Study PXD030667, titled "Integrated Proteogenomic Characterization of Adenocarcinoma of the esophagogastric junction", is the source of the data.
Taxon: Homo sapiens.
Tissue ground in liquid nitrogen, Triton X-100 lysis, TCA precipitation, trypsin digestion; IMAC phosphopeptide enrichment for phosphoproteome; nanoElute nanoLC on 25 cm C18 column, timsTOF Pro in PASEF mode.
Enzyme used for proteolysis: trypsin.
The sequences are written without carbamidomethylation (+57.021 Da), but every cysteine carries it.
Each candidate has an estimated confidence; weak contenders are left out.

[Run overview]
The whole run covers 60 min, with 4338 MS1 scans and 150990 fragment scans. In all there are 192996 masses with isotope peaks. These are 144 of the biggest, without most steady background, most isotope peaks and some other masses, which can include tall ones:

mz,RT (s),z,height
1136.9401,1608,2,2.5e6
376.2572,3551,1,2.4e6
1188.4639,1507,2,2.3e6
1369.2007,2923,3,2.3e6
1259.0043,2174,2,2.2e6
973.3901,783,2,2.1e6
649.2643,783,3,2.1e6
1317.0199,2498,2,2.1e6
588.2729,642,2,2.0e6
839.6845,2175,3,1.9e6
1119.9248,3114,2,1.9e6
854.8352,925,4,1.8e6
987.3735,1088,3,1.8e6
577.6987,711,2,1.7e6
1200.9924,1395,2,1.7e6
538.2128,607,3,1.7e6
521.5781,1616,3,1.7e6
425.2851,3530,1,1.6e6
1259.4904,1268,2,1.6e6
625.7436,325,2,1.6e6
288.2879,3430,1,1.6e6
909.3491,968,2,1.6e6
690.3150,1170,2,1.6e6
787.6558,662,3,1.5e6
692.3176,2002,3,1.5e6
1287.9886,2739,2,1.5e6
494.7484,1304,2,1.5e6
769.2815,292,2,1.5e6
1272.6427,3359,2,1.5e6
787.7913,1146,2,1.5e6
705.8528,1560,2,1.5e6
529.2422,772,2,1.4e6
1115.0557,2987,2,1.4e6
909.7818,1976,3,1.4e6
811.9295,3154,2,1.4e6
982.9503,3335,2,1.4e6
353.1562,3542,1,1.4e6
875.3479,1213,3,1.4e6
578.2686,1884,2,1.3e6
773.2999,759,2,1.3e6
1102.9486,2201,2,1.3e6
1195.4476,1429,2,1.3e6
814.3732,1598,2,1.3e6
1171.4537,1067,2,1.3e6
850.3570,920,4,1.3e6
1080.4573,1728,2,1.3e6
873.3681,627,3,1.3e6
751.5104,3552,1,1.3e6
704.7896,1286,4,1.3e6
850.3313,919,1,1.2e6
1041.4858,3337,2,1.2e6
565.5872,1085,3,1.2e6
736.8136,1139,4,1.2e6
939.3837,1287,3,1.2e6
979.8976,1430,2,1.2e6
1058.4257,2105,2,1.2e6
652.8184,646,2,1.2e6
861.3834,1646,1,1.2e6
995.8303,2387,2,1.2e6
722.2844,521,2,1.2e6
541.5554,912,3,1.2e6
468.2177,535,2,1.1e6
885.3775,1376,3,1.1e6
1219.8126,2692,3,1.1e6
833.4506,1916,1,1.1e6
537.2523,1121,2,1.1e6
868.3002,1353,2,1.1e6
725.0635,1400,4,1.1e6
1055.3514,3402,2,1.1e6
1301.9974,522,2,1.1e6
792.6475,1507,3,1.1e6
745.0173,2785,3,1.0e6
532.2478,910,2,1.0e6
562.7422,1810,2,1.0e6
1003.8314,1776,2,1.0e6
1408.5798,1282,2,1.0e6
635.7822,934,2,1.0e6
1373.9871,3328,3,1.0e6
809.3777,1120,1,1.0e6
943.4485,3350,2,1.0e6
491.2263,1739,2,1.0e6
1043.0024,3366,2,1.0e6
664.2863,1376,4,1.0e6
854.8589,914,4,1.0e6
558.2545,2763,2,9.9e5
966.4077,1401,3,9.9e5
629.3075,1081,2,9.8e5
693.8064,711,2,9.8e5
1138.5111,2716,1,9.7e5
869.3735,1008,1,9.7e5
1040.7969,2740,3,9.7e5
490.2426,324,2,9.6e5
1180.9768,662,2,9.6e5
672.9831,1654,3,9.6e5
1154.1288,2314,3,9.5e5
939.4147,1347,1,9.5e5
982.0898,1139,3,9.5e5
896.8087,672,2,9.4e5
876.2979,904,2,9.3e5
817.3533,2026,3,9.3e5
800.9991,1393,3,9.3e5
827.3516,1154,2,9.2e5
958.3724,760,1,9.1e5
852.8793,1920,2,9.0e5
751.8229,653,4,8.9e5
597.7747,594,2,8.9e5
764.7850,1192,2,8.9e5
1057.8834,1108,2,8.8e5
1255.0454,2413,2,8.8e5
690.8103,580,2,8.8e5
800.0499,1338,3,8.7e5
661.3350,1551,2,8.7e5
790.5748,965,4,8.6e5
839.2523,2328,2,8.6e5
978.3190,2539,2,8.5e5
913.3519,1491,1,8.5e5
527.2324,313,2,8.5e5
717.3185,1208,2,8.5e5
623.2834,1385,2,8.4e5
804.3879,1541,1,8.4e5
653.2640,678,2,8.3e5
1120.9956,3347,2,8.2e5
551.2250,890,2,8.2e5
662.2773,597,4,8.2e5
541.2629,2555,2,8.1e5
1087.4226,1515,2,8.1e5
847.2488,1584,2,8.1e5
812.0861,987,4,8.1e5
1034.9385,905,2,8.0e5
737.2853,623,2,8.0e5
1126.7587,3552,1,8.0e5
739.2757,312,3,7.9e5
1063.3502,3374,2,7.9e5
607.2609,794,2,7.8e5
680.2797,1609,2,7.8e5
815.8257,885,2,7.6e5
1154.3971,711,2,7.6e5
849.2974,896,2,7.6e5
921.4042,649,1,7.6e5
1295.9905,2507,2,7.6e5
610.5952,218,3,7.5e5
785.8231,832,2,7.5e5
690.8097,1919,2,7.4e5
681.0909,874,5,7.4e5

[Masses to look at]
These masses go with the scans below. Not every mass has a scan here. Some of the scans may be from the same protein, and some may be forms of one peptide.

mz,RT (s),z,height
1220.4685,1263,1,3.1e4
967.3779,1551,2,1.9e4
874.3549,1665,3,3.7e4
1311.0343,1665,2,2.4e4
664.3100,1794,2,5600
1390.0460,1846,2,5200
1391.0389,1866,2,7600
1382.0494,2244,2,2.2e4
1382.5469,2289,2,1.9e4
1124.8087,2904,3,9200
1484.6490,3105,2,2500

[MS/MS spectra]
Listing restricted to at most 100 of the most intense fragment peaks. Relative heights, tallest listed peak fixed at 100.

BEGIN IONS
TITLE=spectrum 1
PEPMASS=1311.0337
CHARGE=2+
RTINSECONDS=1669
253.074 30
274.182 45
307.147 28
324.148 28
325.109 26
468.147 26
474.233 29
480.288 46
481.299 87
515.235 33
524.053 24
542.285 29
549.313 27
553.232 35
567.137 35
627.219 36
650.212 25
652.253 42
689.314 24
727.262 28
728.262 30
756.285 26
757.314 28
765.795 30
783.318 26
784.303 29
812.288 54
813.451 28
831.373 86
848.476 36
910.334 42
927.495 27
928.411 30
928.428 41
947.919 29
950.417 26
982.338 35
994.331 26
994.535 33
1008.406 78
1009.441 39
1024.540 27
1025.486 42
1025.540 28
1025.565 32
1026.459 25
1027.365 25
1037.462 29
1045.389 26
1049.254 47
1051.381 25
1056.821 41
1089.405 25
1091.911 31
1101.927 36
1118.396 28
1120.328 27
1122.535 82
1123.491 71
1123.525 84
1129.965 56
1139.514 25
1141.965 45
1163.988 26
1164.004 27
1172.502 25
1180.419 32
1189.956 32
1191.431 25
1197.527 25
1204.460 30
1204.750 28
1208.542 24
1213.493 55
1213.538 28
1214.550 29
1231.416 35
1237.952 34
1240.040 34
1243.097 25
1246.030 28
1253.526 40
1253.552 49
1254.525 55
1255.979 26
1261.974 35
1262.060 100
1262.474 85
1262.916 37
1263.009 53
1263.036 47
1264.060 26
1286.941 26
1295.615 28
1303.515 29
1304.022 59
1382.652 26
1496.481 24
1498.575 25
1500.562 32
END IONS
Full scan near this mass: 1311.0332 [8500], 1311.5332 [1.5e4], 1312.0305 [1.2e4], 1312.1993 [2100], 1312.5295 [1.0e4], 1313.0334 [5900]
Sequence: EAYSGCSGPVDSECPPPPSS(+79.97)PVHK 85%
Source protein: Actin filament-associated protein 1 (AFAP1, Q8N556)
Assigned peaks: 1262.060 -> parent-H3PO4++; 831.373 -> y7; 1122.535 -> y10; 1008.406 -> b10; 812.288 -> b8; 480.288 -> y4; 1025.486 -> y9; 928.428 -> y8; 1025.540 -> y10-H3PO4 iso1; 927.495 -> y9-H3PO4; 549.313 -> y5-H3PO4; 1024.540 -> y10-H3PO4; 1197.527 -> y23-H3PO4++

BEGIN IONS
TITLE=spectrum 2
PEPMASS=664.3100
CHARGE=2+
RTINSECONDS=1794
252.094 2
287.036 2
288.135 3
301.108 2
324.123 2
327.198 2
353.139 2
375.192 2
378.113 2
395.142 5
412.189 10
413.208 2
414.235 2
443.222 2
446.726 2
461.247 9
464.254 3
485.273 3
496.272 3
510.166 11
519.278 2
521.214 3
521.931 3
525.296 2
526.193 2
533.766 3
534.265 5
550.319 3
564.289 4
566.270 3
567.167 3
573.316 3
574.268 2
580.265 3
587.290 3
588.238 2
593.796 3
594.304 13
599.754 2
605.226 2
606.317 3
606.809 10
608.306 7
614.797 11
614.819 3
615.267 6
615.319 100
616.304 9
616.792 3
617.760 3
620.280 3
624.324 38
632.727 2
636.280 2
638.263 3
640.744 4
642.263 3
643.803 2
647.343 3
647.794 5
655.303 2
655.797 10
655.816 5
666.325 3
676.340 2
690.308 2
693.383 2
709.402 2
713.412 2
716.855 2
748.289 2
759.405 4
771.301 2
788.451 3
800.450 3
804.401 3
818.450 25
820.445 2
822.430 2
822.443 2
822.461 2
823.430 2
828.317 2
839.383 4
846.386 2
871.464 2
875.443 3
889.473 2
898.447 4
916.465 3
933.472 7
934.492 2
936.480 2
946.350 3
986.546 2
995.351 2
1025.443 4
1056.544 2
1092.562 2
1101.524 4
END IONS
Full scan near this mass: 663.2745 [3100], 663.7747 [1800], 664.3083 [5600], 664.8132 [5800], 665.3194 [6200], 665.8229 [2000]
Sequence: ARS(+79.97)DPLFSAQR 99%
Source protein: Set1/Ash2 histone methyltransferase complex subunit ASH2 (ASH2L, Q9UBL3)
Assigned peaks: 615.319 -> parent-H3PO4++; 818.450 -> y7; 510.166 -> b4; 655.797 -> parent-NH3++; 412.189 -> b4-H3PO4; 461.247 -> y4; 608.306 -> y5; 933.472 -> y8; 395.142 -> b3; 1025.443 -> b9; 916.465 -> y8-NH3; 620.280 -> y10-NH3++; 800.450 -> y7-H2O; 378.113 -> b3-NH3; 655.303 -> parent-H2O++

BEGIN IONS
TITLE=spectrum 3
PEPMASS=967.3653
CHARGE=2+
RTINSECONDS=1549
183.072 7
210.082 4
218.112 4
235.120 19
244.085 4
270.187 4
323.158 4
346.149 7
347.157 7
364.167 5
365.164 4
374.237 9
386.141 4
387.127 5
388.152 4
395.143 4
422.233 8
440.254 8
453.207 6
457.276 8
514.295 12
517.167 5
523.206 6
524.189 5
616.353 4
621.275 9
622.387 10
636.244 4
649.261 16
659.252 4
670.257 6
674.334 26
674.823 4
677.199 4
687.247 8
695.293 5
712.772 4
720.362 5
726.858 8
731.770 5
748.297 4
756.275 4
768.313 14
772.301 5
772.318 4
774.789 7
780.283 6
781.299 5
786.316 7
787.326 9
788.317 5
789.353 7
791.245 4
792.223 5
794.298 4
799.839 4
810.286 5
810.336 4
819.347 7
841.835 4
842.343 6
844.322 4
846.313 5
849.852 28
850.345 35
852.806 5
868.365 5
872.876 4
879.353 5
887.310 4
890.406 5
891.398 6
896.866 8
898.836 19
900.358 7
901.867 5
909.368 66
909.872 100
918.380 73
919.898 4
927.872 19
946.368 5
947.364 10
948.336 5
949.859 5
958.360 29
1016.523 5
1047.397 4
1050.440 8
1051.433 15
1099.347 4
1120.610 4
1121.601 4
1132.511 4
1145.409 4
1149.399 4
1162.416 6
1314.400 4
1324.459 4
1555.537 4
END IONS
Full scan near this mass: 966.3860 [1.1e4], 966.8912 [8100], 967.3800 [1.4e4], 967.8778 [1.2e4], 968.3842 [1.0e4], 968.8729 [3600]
Sequence: HPECYVCTDCGT(+79.97)NLK 99%
Source protein: PDZ and LIM domain protein 1 (PDLIM1, O00151)
Assigned peaks: 918.380 -> parent-H3PO4++; 958.360 -> parent-H2O++; 849.852 -> y14-H3PO4++; 674.334 -> y6-H3PO4; 235.120 -> b2; 898.836 -> y14++; 649.261 -> internal-PECYV; 768.313 -> b6-H2O; 514.295 -> y5-H3PO4; 374.237 -> y3; 687.247 -> b5; 457.276 -> y4-H3PO4; 1050.440 -> y9-H3PO4; 346.149 -> b3-H2O; 789.353 -> y7-H3PO4; 786.316 -> b6; 1162.416 -> b9; 890.406 -> y8-H3PO4; 524.189 -> b4; 731.770 -> b12-H3PO4++; 946.368 -> b7; 772.301 -> y6; 364.167 -> b3; 887.310 -> y7; 1047.397 -> b8; 659.252 -> a5

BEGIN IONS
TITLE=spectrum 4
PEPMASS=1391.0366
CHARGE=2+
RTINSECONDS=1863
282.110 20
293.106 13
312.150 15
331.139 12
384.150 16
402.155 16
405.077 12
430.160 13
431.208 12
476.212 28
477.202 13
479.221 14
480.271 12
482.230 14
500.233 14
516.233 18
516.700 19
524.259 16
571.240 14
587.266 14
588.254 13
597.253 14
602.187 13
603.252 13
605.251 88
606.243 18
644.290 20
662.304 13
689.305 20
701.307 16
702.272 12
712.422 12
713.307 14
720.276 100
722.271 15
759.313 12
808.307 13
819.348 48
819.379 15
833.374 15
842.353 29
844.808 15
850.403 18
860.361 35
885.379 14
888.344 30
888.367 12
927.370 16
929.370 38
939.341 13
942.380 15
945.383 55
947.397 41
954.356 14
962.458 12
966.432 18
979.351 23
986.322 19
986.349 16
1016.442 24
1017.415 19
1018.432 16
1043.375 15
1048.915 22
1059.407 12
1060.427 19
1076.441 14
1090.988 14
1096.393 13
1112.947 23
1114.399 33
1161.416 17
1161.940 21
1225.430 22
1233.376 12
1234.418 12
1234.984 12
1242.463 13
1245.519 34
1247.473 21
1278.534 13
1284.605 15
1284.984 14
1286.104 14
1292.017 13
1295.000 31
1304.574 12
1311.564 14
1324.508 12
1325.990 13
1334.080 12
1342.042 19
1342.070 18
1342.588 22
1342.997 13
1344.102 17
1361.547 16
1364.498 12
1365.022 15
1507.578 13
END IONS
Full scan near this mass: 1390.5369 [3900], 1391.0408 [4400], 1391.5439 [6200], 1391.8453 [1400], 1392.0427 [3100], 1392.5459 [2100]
Sequence: DTLEGAGDTSEVM(+15.99)DT(+79.97)QAGSVDEEN(+0.98)GR picked at isotope +1 35%
Source protein: Set1/Ash2 histone methyltransferase complex subunit ASH2 (ASH2L, Q9UBL3), if the peptide is right
Assigned peaks: 720.276 -> y6; 605.251 -> y5; 945.383 -> y9-H2O; 819.348 -> y7; 947.397 -> b10; 929.370 -> b10-H2O; 860.361 -> b9; 1245.519 -> y12-H3PO4; 842.353 -> b9-H2O; 476.212 -> y4; 1016.442 -> y10-H2O; 644.290 -> b7; 1017.415 -> y10-NH3; 516.233 -> b5; 312.150 -> b3-H2O; 1076.441 -> b11; 587.266 -> b6; 1507.578 -> y14-H3PO4; 888.367 -> y8-H2O; 759.313 -> b8; 1324.508 -> y25-NH3++; 702.272 -> y6-H2O

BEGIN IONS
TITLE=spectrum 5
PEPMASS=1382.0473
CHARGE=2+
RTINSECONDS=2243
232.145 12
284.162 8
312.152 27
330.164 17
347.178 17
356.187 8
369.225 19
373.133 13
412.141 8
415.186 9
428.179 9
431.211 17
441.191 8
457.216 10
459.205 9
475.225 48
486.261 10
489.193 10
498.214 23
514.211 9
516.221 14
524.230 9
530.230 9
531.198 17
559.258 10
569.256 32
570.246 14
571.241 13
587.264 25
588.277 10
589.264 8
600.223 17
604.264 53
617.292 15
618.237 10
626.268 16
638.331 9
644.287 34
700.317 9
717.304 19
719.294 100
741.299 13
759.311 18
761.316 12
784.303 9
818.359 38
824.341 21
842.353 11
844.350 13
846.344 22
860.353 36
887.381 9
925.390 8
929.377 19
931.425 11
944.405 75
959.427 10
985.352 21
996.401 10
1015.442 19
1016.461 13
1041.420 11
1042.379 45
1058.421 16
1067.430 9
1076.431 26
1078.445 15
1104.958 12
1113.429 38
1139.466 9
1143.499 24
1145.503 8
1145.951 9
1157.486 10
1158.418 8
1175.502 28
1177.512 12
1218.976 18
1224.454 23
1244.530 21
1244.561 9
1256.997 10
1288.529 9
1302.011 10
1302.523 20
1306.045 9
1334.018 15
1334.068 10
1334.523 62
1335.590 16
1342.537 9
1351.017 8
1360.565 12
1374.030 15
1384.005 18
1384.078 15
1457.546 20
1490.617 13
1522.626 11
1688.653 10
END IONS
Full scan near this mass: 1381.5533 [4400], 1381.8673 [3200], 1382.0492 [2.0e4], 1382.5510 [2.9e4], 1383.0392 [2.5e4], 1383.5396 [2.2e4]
Sequence: DTLEGAGDTSEVMDTQAGS(+79.97)VDEENGR 99%
Source protein: Set1/Ash2 histone methyltransferase complex subunit ASH2 (ASH2L, Q9UBL3)
Assigned peaks: 719.294 -> y6; 944.405 -> y9-H3PO4; 604.264 -> y5; 475.225 -> y4; 1042.379 -> y9; 818.359 -> y7; 1113.429 -> y10; 860.353 -> b9; 644.287 -> b7; 569.256 -> b6-H2O; 1175.502 -> b12; 312.152 -> b3-H2O; 1076.431 -> b11; 587.264 -> b6; 1143.499 -> y11-H3PO4; 1224.454 -> y11-NH3; 498.214 -> b5-H2O; 985.352 -> y8; 1457.546 -> y13; 929.377 -> b10-H2O; 1015.442 -> y10-H3PO4; 759.311 -> b8; 330.164 -> b3; 431.211 -> a4; 626.268 -> b7-H2O; 1058.421 -> b11-H2O; 516.221 -> b5; 373.133 -> internal-EEN; 741.299 -> b8-H2O; 1490.617 -> y14-H3PO4; 842.353 -> b9-H2O; 1522.626 -> b15; 1157.486 -> b12-H2O; 457.216 -> y4-H2O; 887.381 -> y8-H3PO4; 1288.529 -> b13-H2O; 1244.561 -> y12-H3PO4; 459.205 -> b4; 1342.537 -> y12; 441.191 -> b4-H2O

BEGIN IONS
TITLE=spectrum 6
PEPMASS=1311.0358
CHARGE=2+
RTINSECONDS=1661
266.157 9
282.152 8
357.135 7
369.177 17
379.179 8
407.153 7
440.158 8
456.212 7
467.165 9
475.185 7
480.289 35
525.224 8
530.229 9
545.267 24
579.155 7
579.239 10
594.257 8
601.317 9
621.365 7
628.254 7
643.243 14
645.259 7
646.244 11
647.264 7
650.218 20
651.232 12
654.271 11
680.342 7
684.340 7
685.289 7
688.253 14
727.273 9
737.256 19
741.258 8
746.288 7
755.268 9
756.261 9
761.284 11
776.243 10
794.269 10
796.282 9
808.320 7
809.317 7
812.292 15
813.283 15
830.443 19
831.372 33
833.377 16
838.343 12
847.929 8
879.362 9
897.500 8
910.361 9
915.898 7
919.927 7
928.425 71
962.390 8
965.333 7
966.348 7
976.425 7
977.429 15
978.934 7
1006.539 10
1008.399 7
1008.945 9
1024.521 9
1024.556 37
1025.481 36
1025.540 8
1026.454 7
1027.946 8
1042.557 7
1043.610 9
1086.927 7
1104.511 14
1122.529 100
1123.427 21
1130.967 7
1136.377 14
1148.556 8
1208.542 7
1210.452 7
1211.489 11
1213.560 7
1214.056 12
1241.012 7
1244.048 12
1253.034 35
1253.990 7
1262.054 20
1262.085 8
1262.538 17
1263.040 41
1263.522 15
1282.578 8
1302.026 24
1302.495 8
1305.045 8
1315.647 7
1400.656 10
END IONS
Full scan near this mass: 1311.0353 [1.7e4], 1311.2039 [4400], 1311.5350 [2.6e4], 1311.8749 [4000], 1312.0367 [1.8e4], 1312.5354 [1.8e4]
The same precursor as scan 1 and at about the same time. The peaks in common include that scan's b8, b10, y4, y7, y8, y9 and y10.
Sequence: EAYSGCSGPVDSECPPPPSS(+79.97)PVHK 95%
Source protein: Actin filament-associated protein 1 (AFAP1, Q8N556)
Assigned peaks: 1122.529 -> y10; 928.425 -> y8; 1024.556 -> y10-H3PO4; 1025.481 -> y9; 480.289 -> y4; 831.372 -> y7; 1302.026 -> parent-H2O++; 1123.427 -> b11; 650.218 -> b6-H2O; 1262.054 -> parent-H3PO4++; 737.256 -> b7-H2O; 830.443 -> y8-H3PO4; 369.177 -> internal-GPVD; 977.429 -> y18++; 812.292 -> b8; 643.243 -> internal-PPPPSS(+79.97); 688.253 -> internal-PVDSEC; 1104.511 -> y10-H2O; 1400.656 -> y13-H3PO4; 794.269 -> b8-H2O; 727.273 -> a7; 755.268 -> b7; 1282.578 -> y11; 645.259 -> internal-PPSS(+79.97)PV; 1008.399 -> b10; 1210.452 -> b12

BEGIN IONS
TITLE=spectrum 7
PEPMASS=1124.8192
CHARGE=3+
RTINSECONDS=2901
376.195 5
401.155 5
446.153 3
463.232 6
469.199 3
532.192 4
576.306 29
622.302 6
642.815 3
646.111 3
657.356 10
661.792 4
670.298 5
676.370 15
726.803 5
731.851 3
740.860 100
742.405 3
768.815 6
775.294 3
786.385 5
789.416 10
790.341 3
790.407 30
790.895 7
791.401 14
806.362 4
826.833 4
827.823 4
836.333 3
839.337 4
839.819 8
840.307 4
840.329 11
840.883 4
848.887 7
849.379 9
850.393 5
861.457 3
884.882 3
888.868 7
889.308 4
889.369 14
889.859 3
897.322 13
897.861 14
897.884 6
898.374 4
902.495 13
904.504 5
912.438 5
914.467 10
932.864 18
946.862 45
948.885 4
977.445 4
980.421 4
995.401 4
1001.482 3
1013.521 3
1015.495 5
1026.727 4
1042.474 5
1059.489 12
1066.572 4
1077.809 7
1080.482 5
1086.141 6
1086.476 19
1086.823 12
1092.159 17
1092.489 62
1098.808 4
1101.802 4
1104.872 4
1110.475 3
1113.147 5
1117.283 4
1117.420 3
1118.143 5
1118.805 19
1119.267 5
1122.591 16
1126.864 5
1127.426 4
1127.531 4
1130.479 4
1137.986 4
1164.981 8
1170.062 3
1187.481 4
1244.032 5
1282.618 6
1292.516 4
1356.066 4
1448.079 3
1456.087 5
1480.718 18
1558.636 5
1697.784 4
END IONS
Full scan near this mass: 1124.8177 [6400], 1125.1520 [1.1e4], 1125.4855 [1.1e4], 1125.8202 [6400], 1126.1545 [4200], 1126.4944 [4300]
Sequence: KKPSTDEQTS(+79.97)S(+79.97)AEEDVPTCGYLNVLSNSR 90%
Source protein: Actin filament-associated protein 1 (AFAP1, Q8N556)
Assigned peaks: 740.860 -> y13++; 1092.489 -> parent-H3PO4+++ iso1; 946.862 -> b16++; 790.407 -> y14++; 576.306 -> y5; 1118.805 -> parent-H2O+++; 1480.718 -> y13; 1092.159 -> parent-H3PO4+++; 1122.591 -> y10; 897.322 -> b15++; 902.495 -> y8; 789.416 -> y7; 657.356 -> b6; 914.467 -> b8; 839.819 -> b14++; 1282.618 -> y11; 463.232 -> y4; 897.884 -> b16-H3PO4++; 786.385 -> b7; 1558.636 -> y27++; 376.195 -> y3; 912.438 -> y16++; 1015.495 -> b9; 1292.516 -> b22++; 661.792 -> b12-H3PO4++; 995.401 -> b17++; 1130.479 -> y20-H3PO4++; 731.851 -> y13-H2O++; 775.294 -> b13++; 1117.420 -> b19-NH3++

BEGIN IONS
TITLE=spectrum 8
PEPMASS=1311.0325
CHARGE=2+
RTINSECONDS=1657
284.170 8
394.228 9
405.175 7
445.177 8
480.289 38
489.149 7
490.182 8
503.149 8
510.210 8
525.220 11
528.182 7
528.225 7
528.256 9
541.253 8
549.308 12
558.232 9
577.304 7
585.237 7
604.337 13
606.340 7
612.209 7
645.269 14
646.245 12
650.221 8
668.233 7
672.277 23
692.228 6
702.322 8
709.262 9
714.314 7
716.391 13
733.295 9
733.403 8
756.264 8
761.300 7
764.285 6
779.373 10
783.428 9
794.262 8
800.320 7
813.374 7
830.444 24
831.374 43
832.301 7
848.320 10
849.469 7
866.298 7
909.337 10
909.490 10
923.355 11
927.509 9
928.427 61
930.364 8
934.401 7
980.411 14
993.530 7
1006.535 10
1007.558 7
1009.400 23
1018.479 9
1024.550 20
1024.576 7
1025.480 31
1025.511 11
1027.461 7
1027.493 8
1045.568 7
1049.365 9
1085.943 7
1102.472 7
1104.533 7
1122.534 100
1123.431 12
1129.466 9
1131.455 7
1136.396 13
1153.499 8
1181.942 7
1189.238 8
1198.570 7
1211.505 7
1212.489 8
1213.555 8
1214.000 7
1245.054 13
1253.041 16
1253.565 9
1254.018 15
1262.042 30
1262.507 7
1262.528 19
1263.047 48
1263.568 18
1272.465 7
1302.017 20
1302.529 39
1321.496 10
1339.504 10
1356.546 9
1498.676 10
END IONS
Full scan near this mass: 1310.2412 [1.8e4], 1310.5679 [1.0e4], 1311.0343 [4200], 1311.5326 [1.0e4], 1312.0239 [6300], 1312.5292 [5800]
The same precursor as scan 1 and at about the same time. The peaks in common include scan 1's y4, y7, y8, y9 and y10.
Sequence: EAYSGCSGPVDSECPPPPSS(+79.97)PVHK 98%
Source protein: Actin filament-associated protein 1 (AFAP1, Q8N556)
Assigned peaks: 1122.534 -> y10; 928.427 -> y8; 831.374 -> y7; 1302.529 -> parent-NH3++; 480.289 -> y4; 1025.480 -> y9; 1262.042 -> parent-H3PO4++; 830.444 -> y8-H3PO4; 1302.017 -> parent-H2O++; 1024.550 -> y10-H3PO4; 549.308 -> y5-H3PO4; 1123.431 -> b11; 1321.496 -> b13-H2O; 909.337 -> b9; 1339.504 -> b13; 1129.466 -> y21++; 927.509 -> y9-H3PO4; 284.170 -> y2; 733.403 -> y7-H3PO4; 650.221 -> b6-H2O; 668.233 -> b6; 1104.533 -> y10-H2O; 1085.943 -> y20++; 528.225 -> internal-PVDSE

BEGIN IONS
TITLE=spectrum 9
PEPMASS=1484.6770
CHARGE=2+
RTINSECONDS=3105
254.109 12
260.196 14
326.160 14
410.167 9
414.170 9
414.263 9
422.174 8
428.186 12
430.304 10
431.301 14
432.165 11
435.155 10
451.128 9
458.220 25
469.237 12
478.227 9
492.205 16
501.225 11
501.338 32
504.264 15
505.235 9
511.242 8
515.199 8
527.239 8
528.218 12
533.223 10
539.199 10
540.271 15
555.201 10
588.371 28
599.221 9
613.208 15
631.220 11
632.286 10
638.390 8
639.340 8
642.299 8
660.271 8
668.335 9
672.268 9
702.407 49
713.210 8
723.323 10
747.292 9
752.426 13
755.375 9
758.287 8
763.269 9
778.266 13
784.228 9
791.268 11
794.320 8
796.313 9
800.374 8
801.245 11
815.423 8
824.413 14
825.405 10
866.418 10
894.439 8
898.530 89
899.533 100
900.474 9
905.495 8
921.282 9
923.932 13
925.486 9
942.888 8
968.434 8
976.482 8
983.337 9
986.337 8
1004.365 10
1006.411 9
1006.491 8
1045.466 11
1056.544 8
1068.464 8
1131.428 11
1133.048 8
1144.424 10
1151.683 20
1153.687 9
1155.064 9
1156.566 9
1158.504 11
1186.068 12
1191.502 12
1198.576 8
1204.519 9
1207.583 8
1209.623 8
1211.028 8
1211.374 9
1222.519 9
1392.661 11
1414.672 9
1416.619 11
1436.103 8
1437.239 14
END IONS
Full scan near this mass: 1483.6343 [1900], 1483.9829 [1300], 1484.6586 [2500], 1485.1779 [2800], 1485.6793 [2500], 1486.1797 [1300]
Sequence: TLENSPISSCDTS(+79.97)DTEGPVPVNSAAVLK 40%; TLENSPISSCDTSDT(+79.97)EGPVPVNSAAVLK 15%; TLENSPISSCDT(+79.97)SDTEGPVPVNSAAVLK 15%; TLENSPIS(+79.97)SCDTSDTEGPVPVNSAAVLK 5%
Localization is not certain.
Source protein: Actin filament-associated protein 1 (AFAP1, Q8N556), if the peptide is right
Assigned peaks for the first candidate: 899.533 -> y9 iso1; 898.530 -> y9; 702.407 -> y7; 501.338 -> y5; 588.371 -> y6; 458.220 -> b4; 1151.683 -> y12; 260.196 -> y2; 824.413 -> b8-H2O; 469.237 -> internal-PVNSA; 825.405 -> b8-NH3; 430.304 -> y4; 1204.519 -> b11; 527.239 -> b5-H2O; 642.299 -> b6

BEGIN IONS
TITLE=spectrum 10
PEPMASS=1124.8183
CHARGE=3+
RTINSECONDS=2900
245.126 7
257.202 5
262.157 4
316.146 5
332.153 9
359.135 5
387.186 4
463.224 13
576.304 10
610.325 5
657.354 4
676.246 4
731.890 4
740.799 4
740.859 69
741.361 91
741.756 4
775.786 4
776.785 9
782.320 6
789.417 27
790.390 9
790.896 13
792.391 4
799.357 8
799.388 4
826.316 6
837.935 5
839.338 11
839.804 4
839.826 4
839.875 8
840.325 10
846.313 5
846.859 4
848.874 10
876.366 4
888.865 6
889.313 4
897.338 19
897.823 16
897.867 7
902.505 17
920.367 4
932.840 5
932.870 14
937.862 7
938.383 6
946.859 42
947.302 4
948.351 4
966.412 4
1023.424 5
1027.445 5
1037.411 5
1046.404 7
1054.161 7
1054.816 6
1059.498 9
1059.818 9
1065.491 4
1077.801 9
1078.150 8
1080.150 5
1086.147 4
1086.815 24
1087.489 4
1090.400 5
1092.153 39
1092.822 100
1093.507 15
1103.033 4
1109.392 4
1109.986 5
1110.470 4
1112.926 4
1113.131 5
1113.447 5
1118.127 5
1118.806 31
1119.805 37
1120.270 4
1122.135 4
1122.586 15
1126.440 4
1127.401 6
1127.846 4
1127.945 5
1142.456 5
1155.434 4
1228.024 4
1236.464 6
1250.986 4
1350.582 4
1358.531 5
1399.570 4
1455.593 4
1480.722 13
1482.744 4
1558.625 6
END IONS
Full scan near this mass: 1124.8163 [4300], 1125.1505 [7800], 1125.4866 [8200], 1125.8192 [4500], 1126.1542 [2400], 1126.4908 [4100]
Sequence: KKPSTDEQTS(+79.97)S(+79.97)AEEDVPTCGYLNVLSNSR 35%; KKPSTDEQT(+79.97)S(+79.97)SAEEDVPTCGYLNVLSNSR 20%; KKPSTDEQT(+79.97)SS(+79.97)AEEDVPTCGYLNVLSNSR 15%
Localization is not certain.
Source protein: Actin filament-associated protein 1 (AFAP1, Q8N556), if the peptide is right
Assigned peaks for the first candidate: 741.361 -> y13++ iso1; 740.859 -> y13++; 946.859 -> b16++; 1092.153 -> parent-H3PO4+++; 1118.806 -> parent-H2O+++; 789.417 -> y7; 897.338 -> b15++; 902.505 -> y8; 1122.586 -> y10; 463.224 -> y4; 790.896 -> y14++ iso1; 1480.722 -> y13; 576.304 -> y5; 790.390 -> y14++; 245.126 -> y2-NH3; 897.867 -> b16-H3PO4++; 937.862 -> b16-H2O++; 1558.625 -> y27++; 1358.531 -> y23++; 359.135 -> internal-PTC; 257.202 -> b2; 1037.411 -> b18-NH3++; 657.354 -> b6; 839.826 -> b14++; 1455.593 -> b25++

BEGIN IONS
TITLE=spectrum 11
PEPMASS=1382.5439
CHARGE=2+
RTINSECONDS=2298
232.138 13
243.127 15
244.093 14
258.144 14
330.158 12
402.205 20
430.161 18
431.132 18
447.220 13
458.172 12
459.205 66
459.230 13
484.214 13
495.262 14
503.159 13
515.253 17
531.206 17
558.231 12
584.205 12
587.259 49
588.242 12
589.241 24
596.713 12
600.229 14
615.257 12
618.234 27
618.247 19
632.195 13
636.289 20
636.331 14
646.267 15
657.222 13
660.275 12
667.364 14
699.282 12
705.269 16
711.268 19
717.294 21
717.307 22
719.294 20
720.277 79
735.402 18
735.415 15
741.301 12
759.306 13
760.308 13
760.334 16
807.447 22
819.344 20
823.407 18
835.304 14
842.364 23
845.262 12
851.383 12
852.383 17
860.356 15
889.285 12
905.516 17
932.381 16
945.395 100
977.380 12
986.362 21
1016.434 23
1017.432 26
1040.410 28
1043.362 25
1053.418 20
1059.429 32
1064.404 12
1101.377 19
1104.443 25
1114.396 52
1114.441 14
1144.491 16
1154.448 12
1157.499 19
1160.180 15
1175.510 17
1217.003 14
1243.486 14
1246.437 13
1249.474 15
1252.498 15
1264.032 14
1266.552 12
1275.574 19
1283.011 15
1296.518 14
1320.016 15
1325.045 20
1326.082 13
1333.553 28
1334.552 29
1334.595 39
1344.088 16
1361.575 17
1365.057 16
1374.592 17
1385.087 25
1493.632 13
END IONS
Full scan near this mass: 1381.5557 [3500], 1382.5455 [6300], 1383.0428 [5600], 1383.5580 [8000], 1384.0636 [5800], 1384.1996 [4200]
Relative to scan 5, the neutral mass is about 0.99 Da heavier. Shared peaks include scan 5's b3, b4, b6, b8, b9 and b12. Moved by the same mass: that scan's y6 to 720.277, y7 to 819.344.
Sequence: DTLEGAGDTSEVMDT(+79.97)QAGSVDEEN(+0.98)GR 50%
Source protein: Set1/Ash2 histone methyltransferase complex subunit ASH2 (ASH2L, Q9UBL3), if the peptide is right
Assigned peaks: 945.395 -> y9-H2O; 720.277 -> y6; 459.205 -> b4; 587.259 -> b6; 1040.410 -> y20-H3PO4++; 1333.553 -> parent-H3PO4++; 1017.432 -> y10-H2O iso1; 1104.443 -> y22-H3PO4++; 842.364 -> b9-H2O; 1016.434 -> y10-H2O; 819.344 -> y7; 1325.045 -> y25++; 1157.499 -> b12-H2O; 1175.510 -> b12; 1144.491 -> y11-H2O; 860.356 -> b9; 244.093 -> internal-AGD; 232.138 -> y2; 759.306 -> b8; 741.301 -> b8-H2O; 330.158 -> b3

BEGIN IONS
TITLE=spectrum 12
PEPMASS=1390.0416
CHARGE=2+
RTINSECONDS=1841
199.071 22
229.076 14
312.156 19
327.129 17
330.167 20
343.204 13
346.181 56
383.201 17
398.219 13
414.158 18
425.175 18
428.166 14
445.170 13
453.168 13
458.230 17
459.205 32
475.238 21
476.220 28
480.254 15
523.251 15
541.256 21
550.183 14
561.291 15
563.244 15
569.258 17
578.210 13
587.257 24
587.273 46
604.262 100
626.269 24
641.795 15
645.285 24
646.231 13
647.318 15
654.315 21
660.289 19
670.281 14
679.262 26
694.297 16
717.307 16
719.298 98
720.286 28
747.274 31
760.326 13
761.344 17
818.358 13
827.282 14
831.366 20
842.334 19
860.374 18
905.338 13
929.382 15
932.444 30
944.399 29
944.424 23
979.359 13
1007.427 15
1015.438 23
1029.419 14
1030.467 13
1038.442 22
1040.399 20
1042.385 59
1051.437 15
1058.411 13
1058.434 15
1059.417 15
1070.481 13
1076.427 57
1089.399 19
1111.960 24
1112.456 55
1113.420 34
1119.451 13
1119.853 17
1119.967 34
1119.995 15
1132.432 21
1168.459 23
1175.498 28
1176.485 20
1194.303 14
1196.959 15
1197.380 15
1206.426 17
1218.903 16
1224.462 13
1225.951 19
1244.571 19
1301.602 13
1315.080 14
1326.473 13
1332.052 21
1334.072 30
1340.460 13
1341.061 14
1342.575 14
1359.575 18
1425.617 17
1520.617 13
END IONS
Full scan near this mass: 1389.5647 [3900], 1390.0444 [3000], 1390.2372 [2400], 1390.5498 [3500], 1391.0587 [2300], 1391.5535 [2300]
Compared with scan 5, this peptide measures about 15.99 Da heavier. Recurring here: that scan's b6, b11, b12, y5, y6, y7, y9 and y10.
Sequence: DTLEGAGDTSEVM(+15.99)DTQAGS(+79.97)VDEENGR 99%
Source protein: Set1/Ash2 histone methyltransferase complex subunit ASH2 (ASH2L, Q9UBL3)
Assigned peaks: 604.262 -> y5; 719.298 -> y6; 1042.385 -> y9; 1076.427 -> b11; 346.181 -> y3; 1112.456 -> y22-H3PO4++ iso1; 587.273 -> b6; 1113.420 -> y10; 459.205 -> b4; 944.399 -> y9-H3PO4; 720.286 -> y13-H2O++; 1175.498 -> b12; 1111.960 -> y22-H3PO4++; 626.269 -> b7-H2O; 1015.438 -> y10-H3PO4; 199.071 -> b2-H2O; 1132.432 -> y21++; 1176.485 -> y23-H3PO4++; 330.167 -> b3; 1244.571 -> y12-H3PO4; 312.156 -> b3-H2O; 860.374 -> b9; 1359.575 -> y13-H3PO4; 569.258 -> b6-H2O; 1058.434 -> b11-H2O; 929.382 -> b10-H2O; 1059.417 -> y19-H2O++; 1341.061 -> parent-H3PO4++; 1224.462 -> y11-NH3; 1520.617 -> b15-H2O; 818.358 -> y7

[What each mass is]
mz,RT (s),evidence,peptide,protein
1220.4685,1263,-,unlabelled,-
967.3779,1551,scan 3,HPECYVCTDCGT(+79.97)NLK,PDLIM1
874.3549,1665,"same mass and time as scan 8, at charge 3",EAYSGCSGPVDSECPPPPSS(+79.97)PVHK,AFAP1
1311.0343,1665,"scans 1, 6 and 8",EAYSGCSGPVDSECPPPPSS(+79.97)PVHK,AFAP1
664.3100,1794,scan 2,ARS(+79.97)DPLFSAQR,ASH2L
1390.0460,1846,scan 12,DTLEGAGDTSEVM(+15.99)DTQAGS(+79.97)VDEENGR,ASH2L
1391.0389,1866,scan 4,DTLEGAGDTSEVM(+15.99)DT(+79.97)QAGSVDEEN(+0.98)GR picked at isotope +1 (only a guess),"ASH2L, if the peptide is right"
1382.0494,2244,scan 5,DTLEGAGDTSEVMDTQAGS(+79.97)VDEENGR,ASH2L
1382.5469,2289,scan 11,DTLEGAGDTSEVMDT(+79.97)QAGSVDEEN(+0.98)GR (uncertain),"ASH2L, if the peptide is right"
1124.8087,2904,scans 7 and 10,KKPSTDEQTS(+79.97)S(+79.97)AEEDVPTCGYLNVLSNSR,AFAP1
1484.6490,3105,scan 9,TLENSPISSCDTS(+79.97)DTEGPVPVNSAAVLK (only a guess),"AFAP1, if the peptide is right"

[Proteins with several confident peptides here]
- Scans 1, 6, 7 and 8: 2 peptides of Actin filament-associated protein 1 (AFAP1, Q8N556). These scans cover residues 246-269 and 333-361 of its 730 residues. Scans 9 and 10 may belong here too.
- Scans 2, 5 and 12: 2 peptides of Set1/Ash2 histone methyltransferase complex subunit ASH2 (ASH2L, Q9UBL3). These scans cover residues 83-108 and 314-324 of its 628 residues. Scans 4 and 11 may belong here too.